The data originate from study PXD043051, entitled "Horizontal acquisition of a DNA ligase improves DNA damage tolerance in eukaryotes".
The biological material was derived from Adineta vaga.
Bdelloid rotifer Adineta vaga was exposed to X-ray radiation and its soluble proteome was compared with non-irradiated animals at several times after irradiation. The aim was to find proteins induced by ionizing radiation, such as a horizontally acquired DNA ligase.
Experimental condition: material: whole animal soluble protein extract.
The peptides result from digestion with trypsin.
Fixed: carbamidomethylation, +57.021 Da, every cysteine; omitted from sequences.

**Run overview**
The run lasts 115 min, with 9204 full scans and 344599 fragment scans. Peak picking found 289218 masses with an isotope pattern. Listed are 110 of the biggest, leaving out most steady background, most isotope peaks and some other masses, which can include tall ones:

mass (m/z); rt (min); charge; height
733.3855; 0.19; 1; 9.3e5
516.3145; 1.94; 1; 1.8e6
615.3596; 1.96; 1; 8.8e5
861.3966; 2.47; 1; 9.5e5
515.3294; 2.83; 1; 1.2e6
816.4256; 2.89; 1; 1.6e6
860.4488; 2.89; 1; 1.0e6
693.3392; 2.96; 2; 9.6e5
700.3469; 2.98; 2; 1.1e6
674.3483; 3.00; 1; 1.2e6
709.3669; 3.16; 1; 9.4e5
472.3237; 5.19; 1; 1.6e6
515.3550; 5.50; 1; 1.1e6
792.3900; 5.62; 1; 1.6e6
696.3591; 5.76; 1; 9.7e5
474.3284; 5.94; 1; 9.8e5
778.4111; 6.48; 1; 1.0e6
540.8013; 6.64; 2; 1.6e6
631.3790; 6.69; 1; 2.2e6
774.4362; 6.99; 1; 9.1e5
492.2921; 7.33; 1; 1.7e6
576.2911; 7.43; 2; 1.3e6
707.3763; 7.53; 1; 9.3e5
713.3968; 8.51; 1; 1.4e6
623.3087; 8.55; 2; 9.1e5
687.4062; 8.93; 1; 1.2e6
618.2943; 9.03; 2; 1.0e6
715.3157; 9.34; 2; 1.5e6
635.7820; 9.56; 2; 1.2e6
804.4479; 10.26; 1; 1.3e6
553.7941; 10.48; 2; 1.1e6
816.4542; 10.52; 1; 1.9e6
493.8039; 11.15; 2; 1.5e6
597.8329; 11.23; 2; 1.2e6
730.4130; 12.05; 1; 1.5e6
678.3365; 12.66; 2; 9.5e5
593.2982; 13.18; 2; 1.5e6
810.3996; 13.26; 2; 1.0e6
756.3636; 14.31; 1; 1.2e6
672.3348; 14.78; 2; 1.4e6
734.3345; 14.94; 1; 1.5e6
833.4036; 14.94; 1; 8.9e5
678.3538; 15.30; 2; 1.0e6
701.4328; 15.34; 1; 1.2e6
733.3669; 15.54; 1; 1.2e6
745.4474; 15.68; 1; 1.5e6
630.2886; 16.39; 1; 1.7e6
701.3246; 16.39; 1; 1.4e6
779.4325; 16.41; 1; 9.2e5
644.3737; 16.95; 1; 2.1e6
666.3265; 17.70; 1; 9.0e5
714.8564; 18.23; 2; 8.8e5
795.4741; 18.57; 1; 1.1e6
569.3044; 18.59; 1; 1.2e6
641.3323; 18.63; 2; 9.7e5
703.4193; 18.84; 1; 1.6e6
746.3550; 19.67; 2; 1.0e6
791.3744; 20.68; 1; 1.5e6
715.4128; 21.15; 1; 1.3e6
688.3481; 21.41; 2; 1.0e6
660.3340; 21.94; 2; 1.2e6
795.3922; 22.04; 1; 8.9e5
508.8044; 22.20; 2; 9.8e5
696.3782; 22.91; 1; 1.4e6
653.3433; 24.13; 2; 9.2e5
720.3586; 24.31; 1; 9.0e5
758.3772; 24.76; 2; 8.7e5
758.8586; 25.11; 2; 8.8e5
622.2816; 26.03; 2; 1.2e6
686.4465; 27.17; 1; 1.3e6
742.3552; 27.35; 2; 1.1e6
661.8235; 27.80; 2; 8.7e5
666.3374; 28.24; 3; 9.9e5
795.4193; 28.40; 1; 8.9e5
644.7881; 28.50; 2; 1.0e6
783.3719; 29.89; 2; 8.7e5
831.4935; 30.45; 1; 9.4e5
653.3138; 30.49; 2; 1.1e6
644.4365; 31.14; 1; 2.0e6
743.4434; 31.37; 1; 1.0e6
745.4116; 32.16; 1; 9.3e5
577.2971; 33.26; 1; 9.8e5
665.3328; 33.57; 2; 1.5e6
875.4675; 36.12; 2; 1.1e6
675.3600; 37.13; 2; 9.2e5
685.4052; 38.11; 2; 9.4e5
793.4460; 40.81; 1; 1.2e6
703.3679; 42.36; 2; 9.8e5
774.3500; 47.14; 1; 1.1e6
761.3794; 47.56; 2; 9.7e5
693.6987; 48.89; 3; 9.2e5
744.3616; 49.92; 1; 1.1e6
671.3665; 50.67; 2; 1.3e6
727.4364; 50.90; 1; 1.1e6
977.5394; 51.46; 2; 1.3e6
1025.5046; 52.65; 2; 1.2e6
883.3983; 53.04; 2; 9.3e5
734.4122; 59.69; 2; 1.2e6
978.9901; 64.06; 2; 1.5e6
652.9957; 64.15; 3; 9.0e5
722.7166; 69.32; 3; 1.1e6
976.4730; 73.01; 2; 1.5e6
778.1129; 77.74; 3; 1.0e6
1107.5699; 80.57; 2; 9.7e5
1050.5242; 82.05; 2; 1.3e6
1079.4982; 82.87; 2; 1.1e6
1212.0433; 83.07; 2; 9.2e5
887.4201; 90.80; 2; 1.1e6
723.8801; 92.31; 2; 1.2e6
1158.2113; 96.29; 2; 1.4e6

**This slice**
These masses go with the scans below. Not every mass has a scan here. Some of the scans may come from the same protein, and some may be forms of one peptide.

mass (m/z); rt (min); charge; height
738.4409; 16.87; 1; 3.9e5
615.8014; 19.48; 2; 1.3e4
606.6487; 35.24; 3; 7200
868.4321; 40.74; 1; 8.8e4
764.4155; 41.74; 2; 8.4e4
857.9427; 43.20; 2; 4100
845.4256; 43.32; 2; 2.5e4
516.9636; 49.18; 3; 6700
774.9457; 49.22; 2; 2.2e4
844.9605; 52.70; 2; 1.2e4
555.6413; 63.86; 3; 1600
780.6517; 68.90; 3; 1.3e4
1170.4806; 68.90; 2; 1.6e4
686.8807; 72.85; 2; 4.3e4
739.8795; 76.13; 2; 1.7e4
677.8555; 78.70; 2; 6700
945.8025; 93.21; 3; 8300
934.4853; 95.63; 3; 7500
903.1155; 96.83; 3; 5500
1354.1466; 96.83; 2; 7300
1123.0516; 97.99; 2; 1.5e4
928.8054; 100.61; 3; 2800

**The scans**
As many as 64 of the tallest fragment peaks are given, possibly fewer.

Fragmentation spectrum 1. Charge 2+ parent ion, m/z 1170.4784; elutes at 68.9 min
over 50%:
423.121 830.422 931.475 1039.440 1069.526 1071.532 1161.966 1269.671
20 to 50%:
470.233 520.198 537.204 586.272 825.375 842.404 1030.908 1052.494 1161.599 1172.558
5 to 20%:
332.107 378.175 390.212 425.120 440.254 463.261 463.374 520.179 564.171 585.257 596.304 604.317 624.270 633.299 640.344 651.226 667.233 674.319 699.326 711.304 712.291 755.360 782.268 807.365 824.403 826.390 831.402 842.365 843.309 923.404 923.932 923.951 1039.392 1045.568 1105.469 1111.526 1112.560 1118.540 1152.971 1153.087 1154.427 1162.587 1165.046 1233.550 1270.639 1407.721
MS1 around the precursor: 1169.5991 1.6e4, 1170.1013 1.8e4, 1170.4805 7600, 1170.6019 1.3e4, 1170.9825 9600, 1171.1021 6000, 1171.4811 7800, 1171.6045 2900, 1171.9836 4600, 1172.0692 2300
Fragment assignments: 640.344 = y6 | 755.360 = y7 | 1111.526 = y10 | 1039.440 = y18^2+ | 423.121 = b3 | 667.233 = b5 | 782.268 = b6 | 1030.908 = y18-NH3^2+ | 1161.966 = precursor-NH3^2+
Hits:
* MMCIMDSMNDNELDHLDGAK: 0.90

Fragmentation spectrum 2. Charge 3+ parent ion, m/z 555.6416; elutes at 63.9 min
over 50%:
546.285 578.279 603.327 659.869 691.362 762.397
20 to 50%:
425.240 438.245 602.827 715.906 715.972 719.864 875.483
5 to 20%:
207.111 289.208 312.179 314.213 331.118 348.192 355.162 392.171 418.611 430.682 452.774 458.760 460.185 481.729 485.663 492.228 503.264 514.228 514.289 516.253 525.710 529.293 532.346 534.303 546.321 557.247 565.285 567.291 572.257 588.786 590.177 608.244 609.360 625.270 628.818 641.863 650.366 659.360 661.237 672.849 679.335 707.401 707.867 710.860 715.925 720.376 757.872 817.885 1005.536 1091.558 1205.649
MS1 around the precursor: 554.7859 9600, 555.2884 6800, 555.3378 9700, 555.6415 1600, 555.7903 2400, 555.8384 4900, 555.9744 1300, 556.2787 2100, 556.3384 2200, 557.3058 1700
Fragment assignments: 312.179 = y2 | 578.279 = y4 | 691.362 = y5 | 762.397 = y6 | 875.483 = y7 | 438.245 = y7^2+ | 1091.558 = y9 | 546.285 = y9^2+ | 602.827 = y10^2+ | 659.360 = y11^2+ | 715.906 = y12^2+ | 348.192 = b3 | 650.366 = y11-H2O^2+ | 707.401 = y12-NH3^2+ | 207.111 = a2
Hits:
* SFILLSEIALHEHR: 0.99

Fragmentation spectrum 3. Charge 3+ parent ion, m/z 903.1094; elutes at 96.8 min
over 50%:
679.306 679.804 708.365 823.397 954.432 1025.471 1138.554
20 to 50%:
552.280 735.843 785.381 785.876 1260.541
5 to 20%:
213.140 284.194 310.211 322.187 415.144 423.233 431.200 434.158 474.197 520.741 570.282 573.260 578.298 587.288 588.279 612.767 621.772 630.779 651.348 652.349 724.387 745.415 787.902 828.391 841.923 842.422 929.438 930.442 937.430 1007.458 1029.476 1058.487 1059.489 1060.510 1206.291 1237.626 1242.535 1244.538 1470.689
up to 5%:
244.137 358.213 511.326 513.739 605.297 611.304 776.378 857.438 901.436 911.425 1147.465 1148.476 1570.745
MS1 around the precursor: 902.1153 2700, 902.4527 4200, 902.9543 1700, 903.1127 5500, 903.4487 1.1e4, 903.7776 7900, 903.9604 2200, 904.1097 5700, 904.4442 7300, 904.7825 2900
Fragment assignments: 322.187 = y2 | 423.233 = y3 | 552.280 = y4 | 651.348 = y5 | 708.365 = y6 | 823.397 = y7 | 954.432 = y8 | 1025.471 = y9 | 1138.554 = y10 | 1237.626 = y11 | 724.387 = y13^2+ | 358.213 = b3 | 578.298 = b5 | 828.391 = b7 | 929.438 = b8 | 1058.487 = b9 | 1260.541 = b11 | 1470.689 = b13 | 1007.458 = y9-H2O | 911.425 = b8-H2O | 1242.535 = b11-H2O | 310.211 = int(PLV)
Hits:
* IPFYGSYTESDPLVIAMDGVETFR: 0.95

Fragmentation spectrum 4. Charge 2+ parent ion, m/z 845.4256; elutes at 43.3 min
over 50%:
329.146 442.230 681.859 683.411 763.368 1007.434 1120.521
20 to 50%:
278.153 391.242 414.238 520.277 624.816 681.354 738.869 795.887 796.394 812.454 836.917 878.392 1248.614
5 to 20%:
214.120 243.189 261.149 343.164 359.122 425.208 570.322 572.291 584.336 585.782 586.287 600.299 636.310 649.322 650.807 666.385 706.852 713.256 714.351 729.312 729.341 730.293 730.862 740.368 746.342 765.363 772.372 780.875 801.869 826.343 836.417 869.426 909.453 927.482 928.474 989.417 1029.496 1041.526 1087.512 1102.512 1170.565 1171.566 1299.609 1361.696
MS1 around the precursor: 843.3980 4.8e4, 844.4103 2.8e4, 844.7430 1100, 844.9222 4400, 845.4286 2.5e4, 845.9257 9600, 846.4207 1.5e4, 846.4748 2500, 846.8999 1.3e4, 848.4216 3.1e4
Fragment assignments: 278.153 = y2 | 391.242 = y3 | 520.277 = y4 | 649.322 = y5 | 763.368 = y6 | 878.392 = y7 | 1007.434 = y8 | 1120.521 = y9 | 1248.614 = y10 | 624.816 = y10^2+ | 1361.696 = y11 | 681.354 = y11^2+ | 738.869 = y12^2+ | 795.887 = y13^2+ | 214.120 = b2 | 329.146 = b3 | 442.230 = b4 | 570.322 = b5 | 683.411 = b6 | 812.454 = b7 | 927.482 = b8 | 1041.526 = b9 | 1170.565 = b10 | 585.782 = b10^2+ | 1299.609 = b11 | 706.852 = b12^2+ | 772.372 = b13^2+ | 746.342 = y6-NH3 | 989.417 = y8-H2O | 1102.512 = y9-H2O | 425.208 = b4-NH3 | 666.385 = b6-NH3 | 414.238 = a4 | 836.417 = precursor-H2O^2+ | 836.917 = precursor-NH3^2+ | 343.164 = int(NDL) | 359.122 = int(EDN) | 796.394 = y13^2+ 13C | 1171.566 = b10 13C
Hits:
* VNDLKLEDNEELMK: 0.99

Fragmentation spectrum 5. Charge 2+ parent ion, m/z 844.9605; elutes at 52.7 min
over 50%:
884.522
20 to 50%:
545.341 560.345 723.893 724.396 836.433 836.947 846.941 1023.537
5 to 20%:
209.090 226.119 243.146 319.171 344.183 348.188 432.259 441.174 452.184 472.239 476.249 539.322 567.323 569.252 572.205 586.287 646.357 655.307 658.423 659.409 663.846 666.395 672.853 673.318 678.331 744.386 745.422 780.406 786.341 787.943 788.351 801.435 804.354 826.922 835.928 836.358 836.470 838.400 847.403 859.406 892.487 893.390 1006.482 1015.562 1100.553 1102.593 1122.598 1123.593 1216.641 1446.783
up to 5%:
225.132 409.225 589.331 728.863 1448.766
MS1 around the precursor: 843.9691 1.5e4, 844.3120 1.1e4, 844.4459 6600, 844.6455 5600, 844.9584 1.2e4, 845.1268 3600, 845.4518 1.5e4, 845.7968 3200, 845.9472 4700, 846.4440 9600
Fragment assignments: 348.188 = y4 | 476.249 = y5 | 589.331 = y6 | 646.357 = y7 | 745.422 = y8 | 892.487 = y9 | 1023.537 = y10 | 1122.598 = y11 | 1446.783 = y14 | 723.893 = y14^2+ | 787.943 = y15^2+ | 243.146 = b2 | 567.323 = b5 | 666.395 = b6 | 225.132 = b2-H2O | 226.119 = b2-NH3 | 780.406 = b7-NH3 | 724.396 = y14^2+ 13C | 1123.593 = y11 13C
Hits:
* NKPNIVMFVGLQGSGK: 0.99
Likely interfering peptide: TLEQNSMPQVSNVLK, 2+, precursor 844.44. Ions: 344.183 = b3 | 472.239 = b4 | 560.345 = y5 | 586.287 = b5 | 659.409 = y6 | 673.318 = b6 | 804.354 = b7 | 884.522 = y8 | 1015.562 = y9 | 1102.593 = y10 | 1216.641 = y11

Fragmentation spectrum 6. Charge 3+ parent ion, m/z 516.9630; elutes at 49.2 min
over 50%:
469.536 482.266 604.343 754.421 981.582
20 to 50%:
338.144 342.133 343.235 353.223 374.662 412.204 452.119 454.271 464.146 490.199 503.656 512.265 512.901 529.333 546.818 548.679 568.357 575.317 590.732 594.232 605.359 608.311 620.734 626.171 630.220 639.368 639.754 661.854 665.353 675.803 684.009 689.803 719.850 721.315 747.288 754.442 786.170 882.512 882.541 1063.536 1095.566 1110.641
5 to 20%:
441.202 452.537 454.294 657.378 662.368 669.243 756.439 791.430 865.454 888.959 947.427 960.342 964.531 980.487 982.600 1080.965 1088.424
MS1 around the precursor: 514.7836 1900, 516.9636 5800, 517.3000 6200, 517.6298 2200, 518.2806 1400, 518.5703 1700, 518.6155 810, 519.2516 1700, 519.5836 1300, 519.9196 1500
Fragment assignments: 343.235 = y3 | 657.378 = y5 | 754.421 = y6 | 882.512 = y7 | 981.582 = y8 | 1110.641 = y9 | 604.343 = y10^2+ | 661.854 = y11^2+ | 454.271 = y4-NH3 | 546.818 = y9-H2O^2+
Hits:
* LIDPEVKPWQPVK: 0.99

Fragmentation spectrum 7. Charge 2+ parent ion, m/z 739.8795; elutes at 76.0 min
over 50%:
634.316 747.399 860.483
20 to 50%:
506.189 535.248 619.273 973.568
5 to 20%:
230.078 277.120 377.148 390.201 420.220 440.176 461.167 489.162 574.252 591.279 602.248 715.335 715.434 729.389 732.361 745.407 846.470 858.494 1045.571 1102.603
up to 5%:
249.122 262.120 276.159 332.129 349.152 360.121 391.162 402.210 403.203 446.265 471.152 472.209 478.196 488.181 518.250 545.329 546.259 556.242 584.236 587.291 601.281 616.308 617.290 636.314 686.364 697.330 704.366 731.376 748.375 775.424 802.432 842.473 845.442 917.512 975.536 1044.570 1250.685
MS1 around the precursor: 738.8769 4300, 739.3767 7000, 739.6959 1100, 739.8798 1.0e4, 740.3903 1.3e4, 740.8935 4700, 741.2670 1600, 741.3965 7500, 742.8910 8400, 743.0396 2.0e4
Fragment assignments: 420.220 = y4 | 535.248 = y5 | 634.316 = y6 | 747.399 = y7 | 860.483 = y8 | 973.568 = y9 | 1102.603 = y10 | 230.078 = b2 | 377.148 = b3 | 506.189 = b4 | 619.273 = b5 | 732.361 = b6 | 845.442 = b7 | 402.210 = y4-H2O | 616.308 = y6-H2O | 617.290 = y6-NH3 | 729.389 = y7-H2O | 842.473 = y8-H2O | 360.121 = b3-NH3 | 488.181 = b4-H2O | 489.162 = b4-NH3 | 602.248 = b5-NH3 | 715.335 = b6-NH3 | 349.152 = a3 | 478.196 = a4 | 591.279 = a5 | 704.366 = a6 | 249.122 = int(FE-CO) | 262.120 = int(NF) | 277.120 = int(FE) | 390.201 = int(FEL) | 391.162 = int(NFE)
Hits:
* DNFELIIVDTSGR: 0.99
Likely interfering peptide: LSSFAGAMAVGDLIK, 2+, precursor 740.40. Ions: 545.329 = y5 | 715.434 = y7 | 917.512 = y9 | 1045.571 = y11

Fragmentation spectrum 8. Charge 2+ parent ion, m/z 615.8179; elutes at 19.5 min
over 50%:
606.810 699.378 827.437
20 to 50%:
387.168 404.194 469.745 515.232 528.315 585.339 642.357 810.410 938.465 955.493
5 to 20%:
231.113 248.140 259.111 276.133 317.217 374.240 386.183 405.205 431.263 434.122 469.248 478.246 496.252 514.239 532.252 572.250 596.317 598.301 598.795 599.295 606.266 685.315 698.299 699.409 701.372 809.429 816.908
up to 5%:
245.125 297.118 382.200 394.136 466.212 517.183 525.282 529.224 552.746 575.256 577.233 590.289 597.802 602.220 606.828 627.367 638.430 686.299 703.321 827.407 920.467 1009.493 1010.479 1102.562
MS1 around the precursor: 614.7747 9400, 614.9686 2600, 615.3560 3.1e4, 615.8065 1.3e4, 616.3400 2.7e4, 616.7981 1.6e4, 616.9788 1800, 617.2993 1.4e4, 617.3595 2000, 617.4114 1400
Fragment assignments: 317.217 = y3 | 374.240 = y4 | 431.263 = y5 | 528.315 = y6 | 585.339 = y7 | 642.357 = y8 | 699.378 = y9 | 827.437 = y10 | 955.493 = y11 | 478.246 = y11^2+ | 1102.562 = y12 | 276.133 = b2 | 404.194 = b3 | 532.252 = b4 | 703.321 = b7 | 810.410 = y10-NH3 | 938.465 = y11-NH3 | 469.745 = y11-NH3^2+ | 259.111 = b2-NH3 | 386.183 = b3-H2O | 387.168 = b3-NH3 | 514.239 = b4-H2O | 515.232 = b4-NH3 | 572.250 = b5-NH3 | 685.315 = b7-H2O | 686.299 = b7-NH3 | 1009.493 = b11-H2O | 1010.479 = b11-NH3 | 248.140 = a2 | 606.810 = precursor-H2O^2+
Hits:
* QFQQGGGPGGLGK: 0.99

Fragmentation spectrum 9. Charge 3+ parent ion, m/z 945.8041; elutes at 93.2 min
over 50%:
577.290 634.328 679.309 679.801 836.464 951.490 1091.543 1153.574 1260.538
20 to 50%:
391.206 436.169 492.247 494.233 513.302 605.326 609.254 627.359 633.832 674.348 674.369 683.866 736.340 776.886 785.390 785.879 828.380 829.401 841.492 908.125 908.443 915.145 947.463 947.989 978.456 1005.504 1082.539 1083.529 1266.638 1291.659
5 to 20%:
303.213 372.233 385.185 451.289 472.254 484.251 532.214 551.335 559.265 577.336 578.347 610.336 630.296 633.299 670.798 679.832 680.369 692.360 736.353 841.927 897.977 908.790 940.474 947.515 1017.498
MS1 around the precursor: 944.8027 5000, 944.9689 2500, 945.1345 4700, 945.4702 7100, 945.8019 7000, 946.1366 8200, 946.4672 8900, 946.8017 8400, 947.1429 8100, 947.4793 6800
Relative to scan 3, this peptide measures about 128.08 Da heavier. Recurring here: scan 3's b7 and b11. Shifted by that mass: scan 3's y4 to 680.369 (y5 here), y6 to 836.464 (y7 here), y7 to 951.490 (y8 here), y8 to 1082.539 (y9 here), y9 to 1153.574 (y10 here).
Fragment assignments: 303.213 = y2 | 551.335 = y4 | 680.369 = y5 | 836.464 = y7 | 951.490 = y8 | 1082.539 = y9 | 1153.574 = y10 | 577.290 = y10^2+ | 1266.638 = y11 | 633.832 = y11^2+ | 828.380 = b7 | 1260.538 = b11 | 674.348 = y12-H2O^2+
Hits:
* IPFYGSYTESDPLVIAMDGVETFRK: 0.90

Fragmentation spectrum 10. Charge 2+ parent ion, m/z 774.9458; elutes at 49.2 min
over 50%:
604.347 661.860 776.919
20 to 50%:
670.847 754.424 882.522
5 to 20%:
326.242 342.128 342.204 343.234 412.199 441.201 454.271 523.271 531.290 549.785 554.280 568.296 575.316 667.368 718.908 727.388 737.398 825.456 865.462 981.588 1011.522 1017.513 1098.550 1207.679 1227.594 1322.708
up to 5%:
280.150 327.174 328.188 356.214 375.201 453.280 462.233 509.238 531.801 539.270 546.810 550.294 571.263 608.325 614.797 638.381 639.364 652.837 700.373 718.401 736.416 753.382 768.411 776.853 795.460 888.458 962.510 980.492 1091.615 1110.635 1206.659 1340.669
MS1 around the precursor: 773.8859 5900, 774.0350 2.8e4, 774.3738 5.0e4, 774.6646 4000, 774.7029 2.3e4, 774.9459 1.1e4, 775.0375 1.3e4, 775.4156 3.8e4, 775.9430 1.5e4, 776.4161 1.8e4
The same neutral mass as scan 6, at another charge and at about the same time. The peaks in common include scan 6's y3, y6, y7, y8, y9, y10^2+ and y11^2+.
Fragment assignments: 343.234 = y3 | 754.424 = y6 | 882.522 = y7 | 981.588 = y8 | 1110.635 = y9 | 1207.679 = y10 | 604.347 = y10^2+ | 1322.708 = y11 | 661.860 = y11^2+ | 718.401 = y12^2+ | 342.204 = b3 | 568.296 = b5 | 667.368 = b6 | 795.460 = b7 | 1206.659 = b10 | 453.280 = y4-H2O | 454.271 = y4-NH3 | 737.398 = y6-NH3 | 546.810 = y9-H2O^2+ | 550.294 = b5-H2O | 531.290 = b9-NH3^2+ | 342.128 = int(DPE) | 412.199 = int(PWQ) | 441.201 = int(DPEV)
Hits:
* LIDPEVKPWQPVK: 0.99

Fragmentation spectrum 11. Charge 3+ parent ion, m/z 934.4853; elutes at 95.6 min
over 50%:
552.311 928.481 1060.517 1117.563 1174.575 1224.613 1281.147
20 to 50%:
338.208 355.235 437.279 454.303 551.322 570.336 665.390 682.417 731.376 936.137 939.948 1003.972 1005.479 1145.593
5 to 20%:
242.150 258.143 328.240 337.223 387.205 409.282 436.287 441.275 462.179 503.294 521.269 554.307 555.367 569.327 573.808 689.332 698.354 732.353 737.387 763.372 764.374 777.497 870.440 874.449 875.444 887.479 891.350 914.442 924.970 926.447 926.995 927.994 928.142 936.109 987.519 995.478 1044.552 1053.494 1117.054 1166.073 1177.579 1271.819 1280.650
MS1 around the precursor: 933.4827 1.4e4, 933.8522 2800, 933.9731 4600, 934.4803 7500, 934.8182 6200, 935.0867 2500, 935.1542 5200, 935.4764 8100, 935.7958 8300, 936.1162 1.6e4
Fragment assignments: 552.311 = y4 | 737.387 = y6 | 874.449 = y7 | 987.519 = y8 | 1044.552 = y9 | 1145.593 = y10 | 939.948 = y16^2+ | 1003.972 = y17^2+ | 1060.517 = y18^2+ | 1117.054 = y19^2+ | 1174.575 = y20^2+ | 1280.650 = y22^2+ | 242.150 = b2 | 355.235 = b3 | 454.303 = b4 | 569.327 = b5 | 682.417 = b6 | 258.143 = y2-H2O | 995.478 = y17-NH3^2+ | 1166.073 = y20-NH3^2+ | 337.223 = b3-H2O | 338.208 = b3-NH3 | 436.287 = b4-H2O | 437.279 = b4-NH3 | 551.322 = b5-H2O | 665.390 = b6-NH3 | 777.497 = b7-H2O | 928.481 = precursor-H2O^3+
Hits:
* QLLVDILQNDEEFVTGLHNAYIEK: 0.99

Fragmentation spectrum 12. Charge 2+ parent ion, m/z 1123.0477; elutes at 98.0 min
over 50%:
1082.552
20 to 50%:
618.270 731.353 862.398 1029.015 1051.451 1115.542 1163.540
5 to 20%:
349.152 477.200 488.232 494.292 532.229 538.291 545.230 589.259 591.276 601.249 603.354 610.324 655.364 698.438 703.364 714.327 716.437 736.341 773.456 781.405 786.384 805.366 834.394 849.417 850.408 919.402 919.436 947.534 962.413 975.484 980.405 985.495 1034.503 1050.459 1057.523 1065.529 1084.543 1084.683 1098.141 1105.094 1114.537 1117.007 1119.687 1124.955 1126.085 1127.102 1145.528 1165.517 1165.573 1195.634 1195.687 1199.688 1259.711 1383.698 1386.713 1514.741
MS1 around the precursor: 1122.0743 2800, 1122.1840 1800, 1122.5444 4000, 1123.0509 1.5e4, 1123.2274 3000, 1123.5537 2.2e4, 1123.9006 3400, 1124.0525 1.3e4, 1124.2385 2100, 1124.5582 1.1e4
Fragment assignments: 494.292 = y4 | 781.405 = y7 | 985.495 = y9 | 1082.552 = y10 | 1195.634 = y11 | 1383.698 = y13 | 1514.741 = y14 | 1029.015 = y19^2+ | 1057.523 = y20^2+ | 618.270 = b6 | 731.353 = b7 | 862.398 = b8 | 919.402 = b9 | 1050.459 = b10 | 1163.540 = b11 | 1065.529 = y10-NH3 | 601.249 = b6-NH3 | 714.327 = b7-NH3 | 1145.528 = b11-H2O | 703.364 = a7 | 834.394 = a8 | 1114.537 = precursor-NH3^2+ | 589.259 = int(PGFGTE)
Hits:
* MGPFGQIMGMIPGFGTEFISK: 0.99

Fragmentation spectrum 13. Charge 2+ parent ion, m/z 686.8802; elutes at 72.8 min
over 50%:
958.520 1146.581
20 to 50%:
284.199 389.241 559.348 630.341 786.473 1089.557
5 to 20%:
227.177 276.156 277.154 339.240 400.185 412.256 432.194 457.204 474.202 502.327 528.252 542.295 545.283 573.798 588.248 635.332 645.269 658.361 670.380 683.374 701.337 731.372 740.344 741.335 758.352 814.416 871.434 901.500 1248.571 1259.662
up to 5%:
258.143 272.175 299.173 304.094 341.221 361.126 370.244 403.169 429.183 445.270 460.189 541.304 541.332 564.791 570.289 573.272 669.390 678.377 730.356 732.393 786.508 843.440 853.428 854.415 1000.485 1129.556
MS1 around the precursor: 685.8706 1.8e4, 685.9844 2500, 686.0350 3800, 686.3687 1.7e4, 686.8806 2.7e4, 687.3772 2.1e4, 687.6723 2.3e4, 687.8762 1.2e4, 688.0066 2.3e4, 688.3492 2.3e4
Fragment assignments: 276.156 = y2 | 389.241 = y3 | 502.327 = y4 | 559.348 = y5 | 786.473 = y7 | 901.500 = y8 | 958.520 = y9 | 1089.557 = y10 | 545.283 = y10^2+ | 1146.581 = y11 | 573.798 = y11^2+ | 1259.662 = y12 | 630.341 = y12^2+ | 227.177 = b2 | 284.199 = b3 | 814.416 = b8 | 871.434 = b9 | 258.143 = y2-H2O | 541.332 = y5-H2O | 669.390 = y6-H2O | 670.380 = y6-NH3 | 1129.556 = y11-NH3 | 564.791 = y11-H2O^2+ | 853.428 = b9-H2O | 854.415 = b9-NH3 | 843.440 = a9 | 678.377 = precursor-NH3^2+ | 299.173 = int(QGL) | 400.185 = int(GDVQ) | 412.256 = int(QGLI)
Hits:
* LLGMGDVQGLIEK: 0.99

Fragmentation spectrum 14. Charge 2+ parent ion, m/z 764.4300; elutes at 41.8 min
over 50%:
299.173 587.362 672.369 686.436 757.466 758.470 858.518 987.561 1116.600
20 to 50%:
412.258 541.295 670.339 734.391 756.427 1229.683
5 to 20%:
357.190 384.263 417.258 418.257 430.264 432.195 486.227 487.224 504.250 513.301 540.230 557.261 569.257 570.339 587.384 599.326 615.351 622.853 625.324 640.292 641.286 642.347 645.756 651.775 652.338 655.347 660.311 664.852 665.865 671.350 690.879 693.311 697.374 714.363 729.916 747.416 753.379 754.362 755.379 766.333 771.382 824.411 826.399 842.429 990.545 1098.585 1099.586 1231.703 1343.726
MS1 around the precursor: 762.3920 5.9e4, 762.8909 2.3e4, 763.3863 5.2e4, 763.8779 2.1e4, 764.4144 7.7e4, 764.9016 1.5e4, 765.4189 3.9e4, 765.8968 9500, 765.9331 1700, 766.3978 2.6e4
Fragment assignments: 417.258 = y3 | 587.362 = y5 | 686.436 = y6 | 757.466 = y7 | 858.518 = y8 | 987.561 = y9 | 1116.600 = y10 | 1229.683 = y11 | 615.351 = y11^2+ | 1343.726 = y12 | 672.369 = y12^2+ | 299.173 = b3 | 412.258 = b4 | 541.295 = b5 | 670.339 = b6 | 771.382 = b7 | 842.429 = b8 | 570.339 = y5-NH3 | 1098.585 = y10-H2O | 1099.586 = y10-NH3 | 652.338 = b6-H2O | 753.379 = b7-H2O | 754.362 = b7-NH3 | 824.411 = b8-H2O | 384.263 = a4 | 513.301 = a5 | 642.347 = a6
Hits:
* AINLEETAVGLNKR: 0.99

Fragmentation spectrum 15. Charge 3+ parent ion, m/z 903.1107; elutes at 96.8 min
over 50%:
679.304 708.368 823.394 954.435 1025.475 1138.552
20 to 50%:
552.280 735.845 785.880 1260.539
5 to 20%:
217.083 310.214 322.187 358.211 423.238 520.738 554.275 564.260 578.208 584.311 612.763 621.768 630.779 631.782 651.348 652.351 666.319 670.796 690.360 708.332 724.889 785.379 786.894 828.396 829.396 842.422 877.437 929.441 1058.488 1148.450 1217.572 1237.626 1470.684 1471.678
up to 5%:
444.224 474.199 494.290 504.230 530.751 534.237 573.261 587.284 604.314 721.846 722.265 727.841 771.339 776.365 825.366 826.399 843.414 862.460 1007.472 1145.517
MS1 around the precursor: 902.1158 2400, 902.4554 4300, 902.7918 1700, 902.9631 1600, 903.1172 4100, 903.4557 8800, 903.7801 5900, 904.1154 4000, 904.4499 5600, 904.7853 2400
The same precursor as scan 3 and at about the same time. Shared peaks include that scan's y4, y5, y6, y7, y8, y9, y10 and y11.
Fragment assignments: 322.187 = y2 | 423.238 = y3 | 552.280 = y4 | 651.348 = y5 | 708.368 = y6 | 823.394 = y7 | 954.435 = y8 | 1025.475 = y9 | 1138.552 = y10 | 1237.626 = y11 | 358.211 = b3 | 828.396 = b7 | 929.441 = b8 | 1058.488 = b9 | 1145.517 = b10 | 1260.539 = b11 | 1470.684 = b13 | 690.360 = y6-H2O | 1007.472 = y9-H2O | 504.230 = y9-H2O^2+ | 217.083 = int(ES) | 310.214 = int(PLV) | 829.396 = b7 13C | 1471.678 = b13 13C
Hits:
* IPFYGSYTESDPLVIAMDGVETFR: 0.95

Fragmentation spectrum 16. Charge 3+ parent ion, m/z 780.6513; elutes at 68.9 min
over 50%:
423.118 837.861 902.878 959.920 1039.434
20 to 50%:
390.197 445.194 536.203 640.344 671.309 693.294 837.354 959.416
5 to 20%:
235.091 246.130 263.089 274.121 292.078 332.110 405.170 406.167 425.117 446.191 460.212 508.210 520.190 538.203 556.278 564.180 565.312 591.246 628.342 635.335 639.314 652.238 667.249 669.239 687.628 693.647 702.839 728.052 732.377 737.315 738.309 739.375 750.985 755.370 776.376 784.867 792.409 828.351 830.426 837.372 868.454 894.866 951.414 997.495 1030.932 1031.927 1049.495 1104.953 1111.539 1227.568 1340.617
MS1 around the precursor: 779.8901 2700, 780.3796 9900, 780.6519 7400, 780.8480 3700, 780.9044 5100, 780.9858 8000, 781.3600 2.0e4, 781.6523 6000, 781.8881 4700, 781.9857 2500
The same neutral mass as scan 1, at another charge and at about the same time. Shared peaks include that scan's b3, b5, y6, y7, y10 and y18^2+.
Fragment assignments: 390.197 = y4 | 640.344 = y6 | 755.370 = y7 | 868.454 = y8 | 997.495 = y9 | 1111.539 = y10 | 556.278 = y10^2+ | 1340.617 = y12 | 837.354 = y15^2+ | 902.878 = y16^2+ | 959.416 = y17^2+ | 1039.434 = y18^2+ | 693.294 = y18^3+ | 1104.953 = y19^2+ | 263.089 = b2 | 423.118 = b3 | 536.203 = b4 | 667.249 = b5 | 828.351 = y15-H2O^2+ | 1030.932 = y18-NH3^2+ | 235.091 = a2 | 508.210 = a4 | 246.130 = int(CI-CO) | 274.121 = int(CI) | 292.078 = int(MC) | 520.190 = int(CIMD) | 837.861 = y15^2+ 13C | 959.920 = y17^2+ 13C
Hits:
* MMCIMDSMNDNELDHLDGAK: 0.99

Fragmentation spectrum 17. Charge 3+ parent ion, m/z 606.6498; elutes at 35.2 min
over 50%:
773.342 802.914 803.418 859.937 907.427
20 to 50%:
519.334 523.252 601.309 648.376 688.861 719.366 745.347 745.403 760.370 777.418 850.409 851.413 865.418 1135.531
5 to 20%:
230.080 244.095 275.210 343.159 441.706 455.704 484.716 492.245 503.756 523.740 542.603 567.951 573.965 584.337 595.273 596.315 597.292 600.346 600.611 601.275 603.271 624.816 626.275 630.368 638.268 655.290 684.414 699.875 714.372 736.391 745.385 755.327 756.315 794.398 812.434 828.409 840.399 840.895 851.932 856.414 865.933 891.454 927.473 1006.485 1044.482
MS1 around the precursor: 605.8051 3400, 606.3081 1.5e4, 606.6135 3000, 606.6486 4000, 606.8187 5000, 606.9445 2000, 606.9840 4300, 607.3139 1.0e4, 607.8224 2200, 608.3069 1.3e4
Against scan 4, this peptide measures about 128.09 Da heavier. Shared peaks include that scan's b8. Shifted by that mass: that scan's y3 to 519.334 (y4 here), y4 to 648.376 (y5 here), y5 to 777.418 (y6 here), y6 to 891.454 (y7 here), y7 to 1006.485 (y8 here).
Fragment assignments: 275.210 = y2 | 519.334 = y4 | 648.376 = y5 | 777.418 = y6 | 891.454 = y7 | 1006.485 = y8 | 1135.531 = y9 | 624.816 = y10^2+ | 688.861 = y11^2+ | 745.403 = y12^2+ | 802.914 = y13^2+ | 859.937 = y14^2+ | 927.473 = b8 | 630.368 = y5-H2O | 736.391 = y12-H2O^2+ | 794.398 = y13-NH3^2+ | 851.413 = y14-NH3^2+ | 343.159 = int(NDL) | 803.418 = y13^2+ 13C
Hits:
* VNDLKLEDNEELMKK: 0.99

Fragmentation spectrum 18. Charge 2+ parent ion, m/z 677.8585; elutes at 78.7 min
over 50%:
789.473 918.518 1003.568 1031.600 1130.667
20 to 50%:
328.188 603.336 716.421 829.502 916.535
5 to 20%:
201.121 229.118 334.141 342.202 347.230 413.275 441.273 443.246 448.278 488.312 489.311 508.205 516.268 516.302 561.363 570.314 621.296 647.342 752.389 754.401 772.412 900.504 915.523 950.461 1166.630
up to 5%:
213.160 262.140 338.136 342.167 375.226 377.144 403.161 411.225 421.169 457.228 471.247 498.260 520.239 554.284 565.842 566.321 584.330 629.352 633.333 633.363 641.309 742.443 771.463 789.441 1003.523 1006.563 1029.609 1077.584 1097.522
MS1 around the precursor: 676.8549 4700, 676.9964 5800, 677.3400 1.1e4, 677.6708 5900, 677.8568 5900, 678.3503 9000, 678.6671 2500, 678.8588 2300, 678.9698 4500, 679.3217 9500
Fragment assignments: nothing assigned
Hits: none found

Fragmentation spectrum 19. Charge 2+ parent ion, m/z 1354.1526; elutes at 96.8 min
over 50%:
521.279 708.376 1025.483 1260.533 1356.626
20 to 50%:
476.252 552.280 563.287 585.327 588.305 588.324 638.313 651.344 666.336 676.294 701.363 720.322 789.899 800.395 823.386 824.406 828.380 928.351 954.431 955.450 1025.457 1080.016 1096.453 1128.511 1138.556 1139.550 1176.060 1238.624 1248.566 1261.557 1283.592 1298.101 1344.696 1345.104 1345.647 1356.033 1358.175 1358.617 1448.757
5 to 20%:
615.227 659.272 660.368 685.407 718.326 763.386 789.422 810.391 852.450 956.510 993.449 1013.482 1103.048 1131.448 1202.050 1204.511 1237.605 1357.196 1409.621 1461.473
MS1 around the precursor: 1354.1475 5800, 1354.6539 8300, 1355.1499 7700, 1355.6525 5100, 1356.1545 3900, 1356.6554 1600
Same neutral mass as scan 3, at another charge and at about the same time. Recurring here: scan 3's y4, y5, y6, y7, y8, y9, y10 and y11.
Fragment assignments: 552.280 = y4 | 651.344 = y5 | 708.376 = y6 | 823.386 = y7 | 954.431 = y8 | 1025.483 = y9 | 1138.556 = y10 | 1237.605 = y11 | 521.279 = b4 | 828.380 = b7 | 1260.533 = b11 | 1013.482 = y18-NH3^2+ | 810.391 = b7-H2O | 800.395 = a7 | 1345.647 = precursor-NH3^2+
Hits:
* IPFYGSYTESDPLVIAMDGVETFR: 0.90

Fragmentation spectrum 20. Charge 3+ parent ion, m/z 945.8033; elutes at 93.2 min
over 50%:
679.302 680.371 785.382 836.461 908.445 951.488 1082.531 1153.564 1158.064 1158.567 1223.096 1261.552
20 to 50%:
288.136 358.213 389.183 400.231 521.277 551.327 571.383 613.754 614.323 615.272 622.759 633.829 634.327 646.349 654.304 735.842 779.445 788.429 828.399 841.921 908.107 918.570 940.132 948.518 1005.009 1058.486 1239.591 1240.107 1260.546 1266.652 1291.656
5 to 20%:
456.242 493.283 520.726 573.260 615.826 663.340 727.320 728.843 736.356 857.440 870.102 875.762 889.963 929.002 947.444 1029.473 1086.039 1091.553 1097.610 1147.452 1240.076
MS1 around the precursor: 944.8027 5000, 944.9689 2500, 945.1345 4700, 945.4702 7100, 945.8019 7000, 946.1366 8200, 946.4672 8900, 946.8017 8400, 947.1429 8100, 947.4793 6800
Same precursor as scan 9 and at about the same time. Recurring here: scan 9's y4, y5, y7, y8, y9, y10, y11 and y11^2+.
Fragment assignments: 551.327 = y4 | 680.371 = y5 | 779.445 = y6 | 836.461 = y7 | 951.488 = y8 | 1082.531 = y9 | 1153.564 = y10 | 1266.652 = y11 | 633.829 = y11^2+ | 788.429 = y14^2+ | 1086.039 = y19^2+ | 1158.064 = y21^2+ | 1239.591 = y22^2+ | 875.762 = y23^3+ | 908.107 = y24^3+ | 358.213 = b3 | 521.277 = b4 | 828.399 = b7 | 1058.486 = b9 | 1260.546 = b11 | 663.340 = y5-NH3 | 493.283 = a4 | 940.132 = precursor-NH3^3+ | 634.327 = y11^2+ 13C | 1158.567 = y21^2+ 13C | 1261.552 = b11 13C
Hits:
* IPFYGSYTESDPLVIAMDGVETFRK: 0.90
* PIFYGSYTESDPLVIAMDGVETFRK: 0.10

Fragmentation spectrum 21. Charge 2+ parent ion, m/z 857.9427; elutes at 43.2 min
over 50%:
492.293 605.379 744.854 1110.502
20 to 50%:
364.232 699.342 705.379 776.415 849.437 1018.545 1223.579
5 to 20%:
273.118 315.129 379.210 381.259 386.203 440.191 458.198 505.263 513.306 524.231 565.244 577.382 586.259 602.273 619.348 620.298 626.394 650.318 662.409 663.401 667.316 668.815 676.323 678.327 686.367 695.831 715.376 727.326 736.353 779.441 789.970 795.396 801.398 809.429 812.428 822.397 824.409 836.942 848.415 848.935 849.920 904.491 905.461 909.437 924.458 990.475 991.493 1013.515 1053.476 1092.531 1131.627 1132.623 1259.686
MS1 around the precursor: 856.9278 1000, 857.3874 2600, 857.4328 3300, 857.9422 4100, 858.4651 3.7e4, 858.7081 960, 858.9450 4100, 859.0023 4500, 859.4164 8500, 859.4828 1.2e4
Fragment assignments: 524.231 = y4 | 822.397 = y7 | 909.437 = y8 | 1053.476 = y10 | 1110.502 = y11 | 1223.579 = y12 | 676.323 = y13^2+ | 744.854 = y14^2+ | 801.398 = y15^2+ | 364.232 = b3 | 492.293 = b4 | 605.379 = b5 | 662.409 = b6 | 667.316 = y13-H2O^2+ | 736.353 = y14-NH3^2+ | 577.382 = a5 | 848.935 = precursor-H2O^2+ | 849.437 = precursor-NH3^2+ | 379.210 = int(LHQ) | 386.203 = int(SGLQ)
Hits:
* ILHQIGGSSGLQSMMR: 0.99

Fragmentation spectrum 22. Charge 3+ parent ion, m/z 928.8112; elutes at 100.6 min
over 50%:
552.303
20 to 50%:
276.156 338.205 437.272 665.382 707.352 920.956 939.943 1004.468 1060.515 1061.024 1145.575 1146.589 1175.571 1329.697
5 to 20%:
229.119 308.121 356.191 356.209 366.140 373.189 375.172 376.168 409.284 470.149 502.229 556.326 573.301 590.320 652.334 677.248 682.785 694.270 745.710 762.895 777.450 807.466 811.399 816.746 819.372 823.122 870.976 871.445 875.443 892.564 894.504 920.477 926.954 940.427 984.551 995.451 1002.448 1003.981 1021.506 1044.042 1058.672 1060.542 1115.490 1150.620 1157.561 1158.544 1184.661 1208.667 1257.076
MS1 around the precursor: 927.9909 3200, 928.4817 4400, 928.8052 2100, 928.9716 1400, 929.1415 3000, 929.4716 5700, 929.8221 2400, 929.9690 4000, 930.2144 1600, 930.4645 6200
Against scan 11, the neutral mass is about 17.02 Da lighter. Recurring here: scan 11's y10, y16^2+, y17^2+ and y18^2+. Shifted by that mass: scan 11's b3 to 338.205, b4 to 437.272, b5 to 552.303, b6 to 665.382.
Fragment assignments: 276.156 = y2 | 1145.575 = y10 | 573.301 = y10^2+ | 939.943 = y16^2+ | 1003.981 = y17^2+ | 1060.515 = y18^2+ | 338.205 = b3 | 437.272 = b4 | 552.303 = b5 | 665.382 = b6 | 995.451 = y17-NH3^2+ | 356.191 = int(LQN) | 1061.024 = y18^2+ 13C
Hits:
* [Gln->pyro-Glu]-QLLVDILQNDEEFVTGLHNAYIEK: 0.90

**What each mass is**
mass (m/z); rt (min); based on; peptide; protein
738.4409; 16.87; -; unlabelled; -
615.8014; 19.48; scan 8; QFQQGGGPGGLGK; Signal recognition particle 54 kDa protein (A0A814REX9)
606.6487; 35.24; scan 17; VNDLKLEDNEELMKK; Signal recognition particle 54 kDa protein (A0A814REX9)
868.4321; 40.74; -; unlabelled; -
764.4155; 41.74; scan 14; AINLEETAVGLNKR; Signal recognition particle 54 kDa protein (A0A814REX9)
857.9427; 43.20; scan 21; ILHQIGGSSGLQSMMR; Signal recognition particle 54 kDa protein (A0A814REX9)
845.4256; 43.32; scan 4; VNDLKLEDNEELMK; Signal recognition particle 54 kDa protein (A0A814REX9)
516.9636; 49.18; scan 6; LIDPEVKPWQPVK; Signal recognition particle 54 kDa protein (A0A814REX9)
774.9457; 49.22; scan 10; LIDPEVKPWQPVK; Signal recognition particle 54 kDa protein (A0A814REX9)
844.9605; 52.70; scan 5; NKPNIVMFVGLQGSGK; a variant or close relative of Signal recognition particle 54 kDa protein (A0A814REX9)
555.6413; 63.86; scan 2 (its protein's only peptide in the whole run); SFILLSEIALHEHR; Uncharacterized protein (A0A813ZU67) (rests on one peptide)
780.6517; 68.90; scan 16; MMCIMDSMNDNELDHLDGAK; Signal recognition particle 54 kDa protein (A0A814REX9)
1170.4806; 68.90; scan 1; MMCIMDSMNDNELDHLDGAK; Signal recognition particle 54 kDa protein (A0A814REX9)
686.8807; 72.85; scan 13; LLGMGDVQGLIEK; Signal recognition particle 54 kDa protein (A0A814REX9)
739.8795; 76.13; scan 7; DNFELIIVDTSGR; Signal recognition particle 54 kDa protein (A0A814REX9)
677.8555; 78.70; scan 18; unlabelled; -
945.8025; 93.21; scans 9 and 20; IPFYGSYTESDPLVIAMDGVETFRK; Signal recognition particle 54 kDa protein (A0A814REX9)
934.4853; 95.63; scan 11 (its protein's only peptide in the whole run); QLLVDILQNDEEFVTGLHNAYIEK; Uncharacterized protein (A0A819C8E1) (rests on one peptide)
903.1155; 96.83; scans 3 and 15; IPFYGSYTESDPLVIAMDGVETFR; Signal recognition particle 54 kDa protein (A0A814REX9)
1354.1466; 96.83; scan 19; IPFYGSYTESDPLVIAMDGVETFR; Signal recognition particle 54 kDa protein (A0A814REX9)
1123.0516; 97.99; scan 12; MGPFGQIMGMIPGFGTEFISK; Signal recognition particle 54 kDa protein (A0A814REX9)
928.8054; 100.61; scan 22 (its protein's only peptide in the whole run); [Gln->pyro-Glu]-QLLVDILQNDEEFVTGLHNAYIEK; Uncharacterized protein (A0A819C8E1) (rests on one peptide)

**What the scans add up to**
- Scans 1, 3, 4, 5, 6, 7, 8, 9, 10, 12, 13, 14, 15, 16, 17, 19, 20 and 21: 13 peptides of Signal recognition particle 54 kDa protein (EDS130_LOCUS18280, A0A814REX9, Adineta ricciae) or of its close relatives.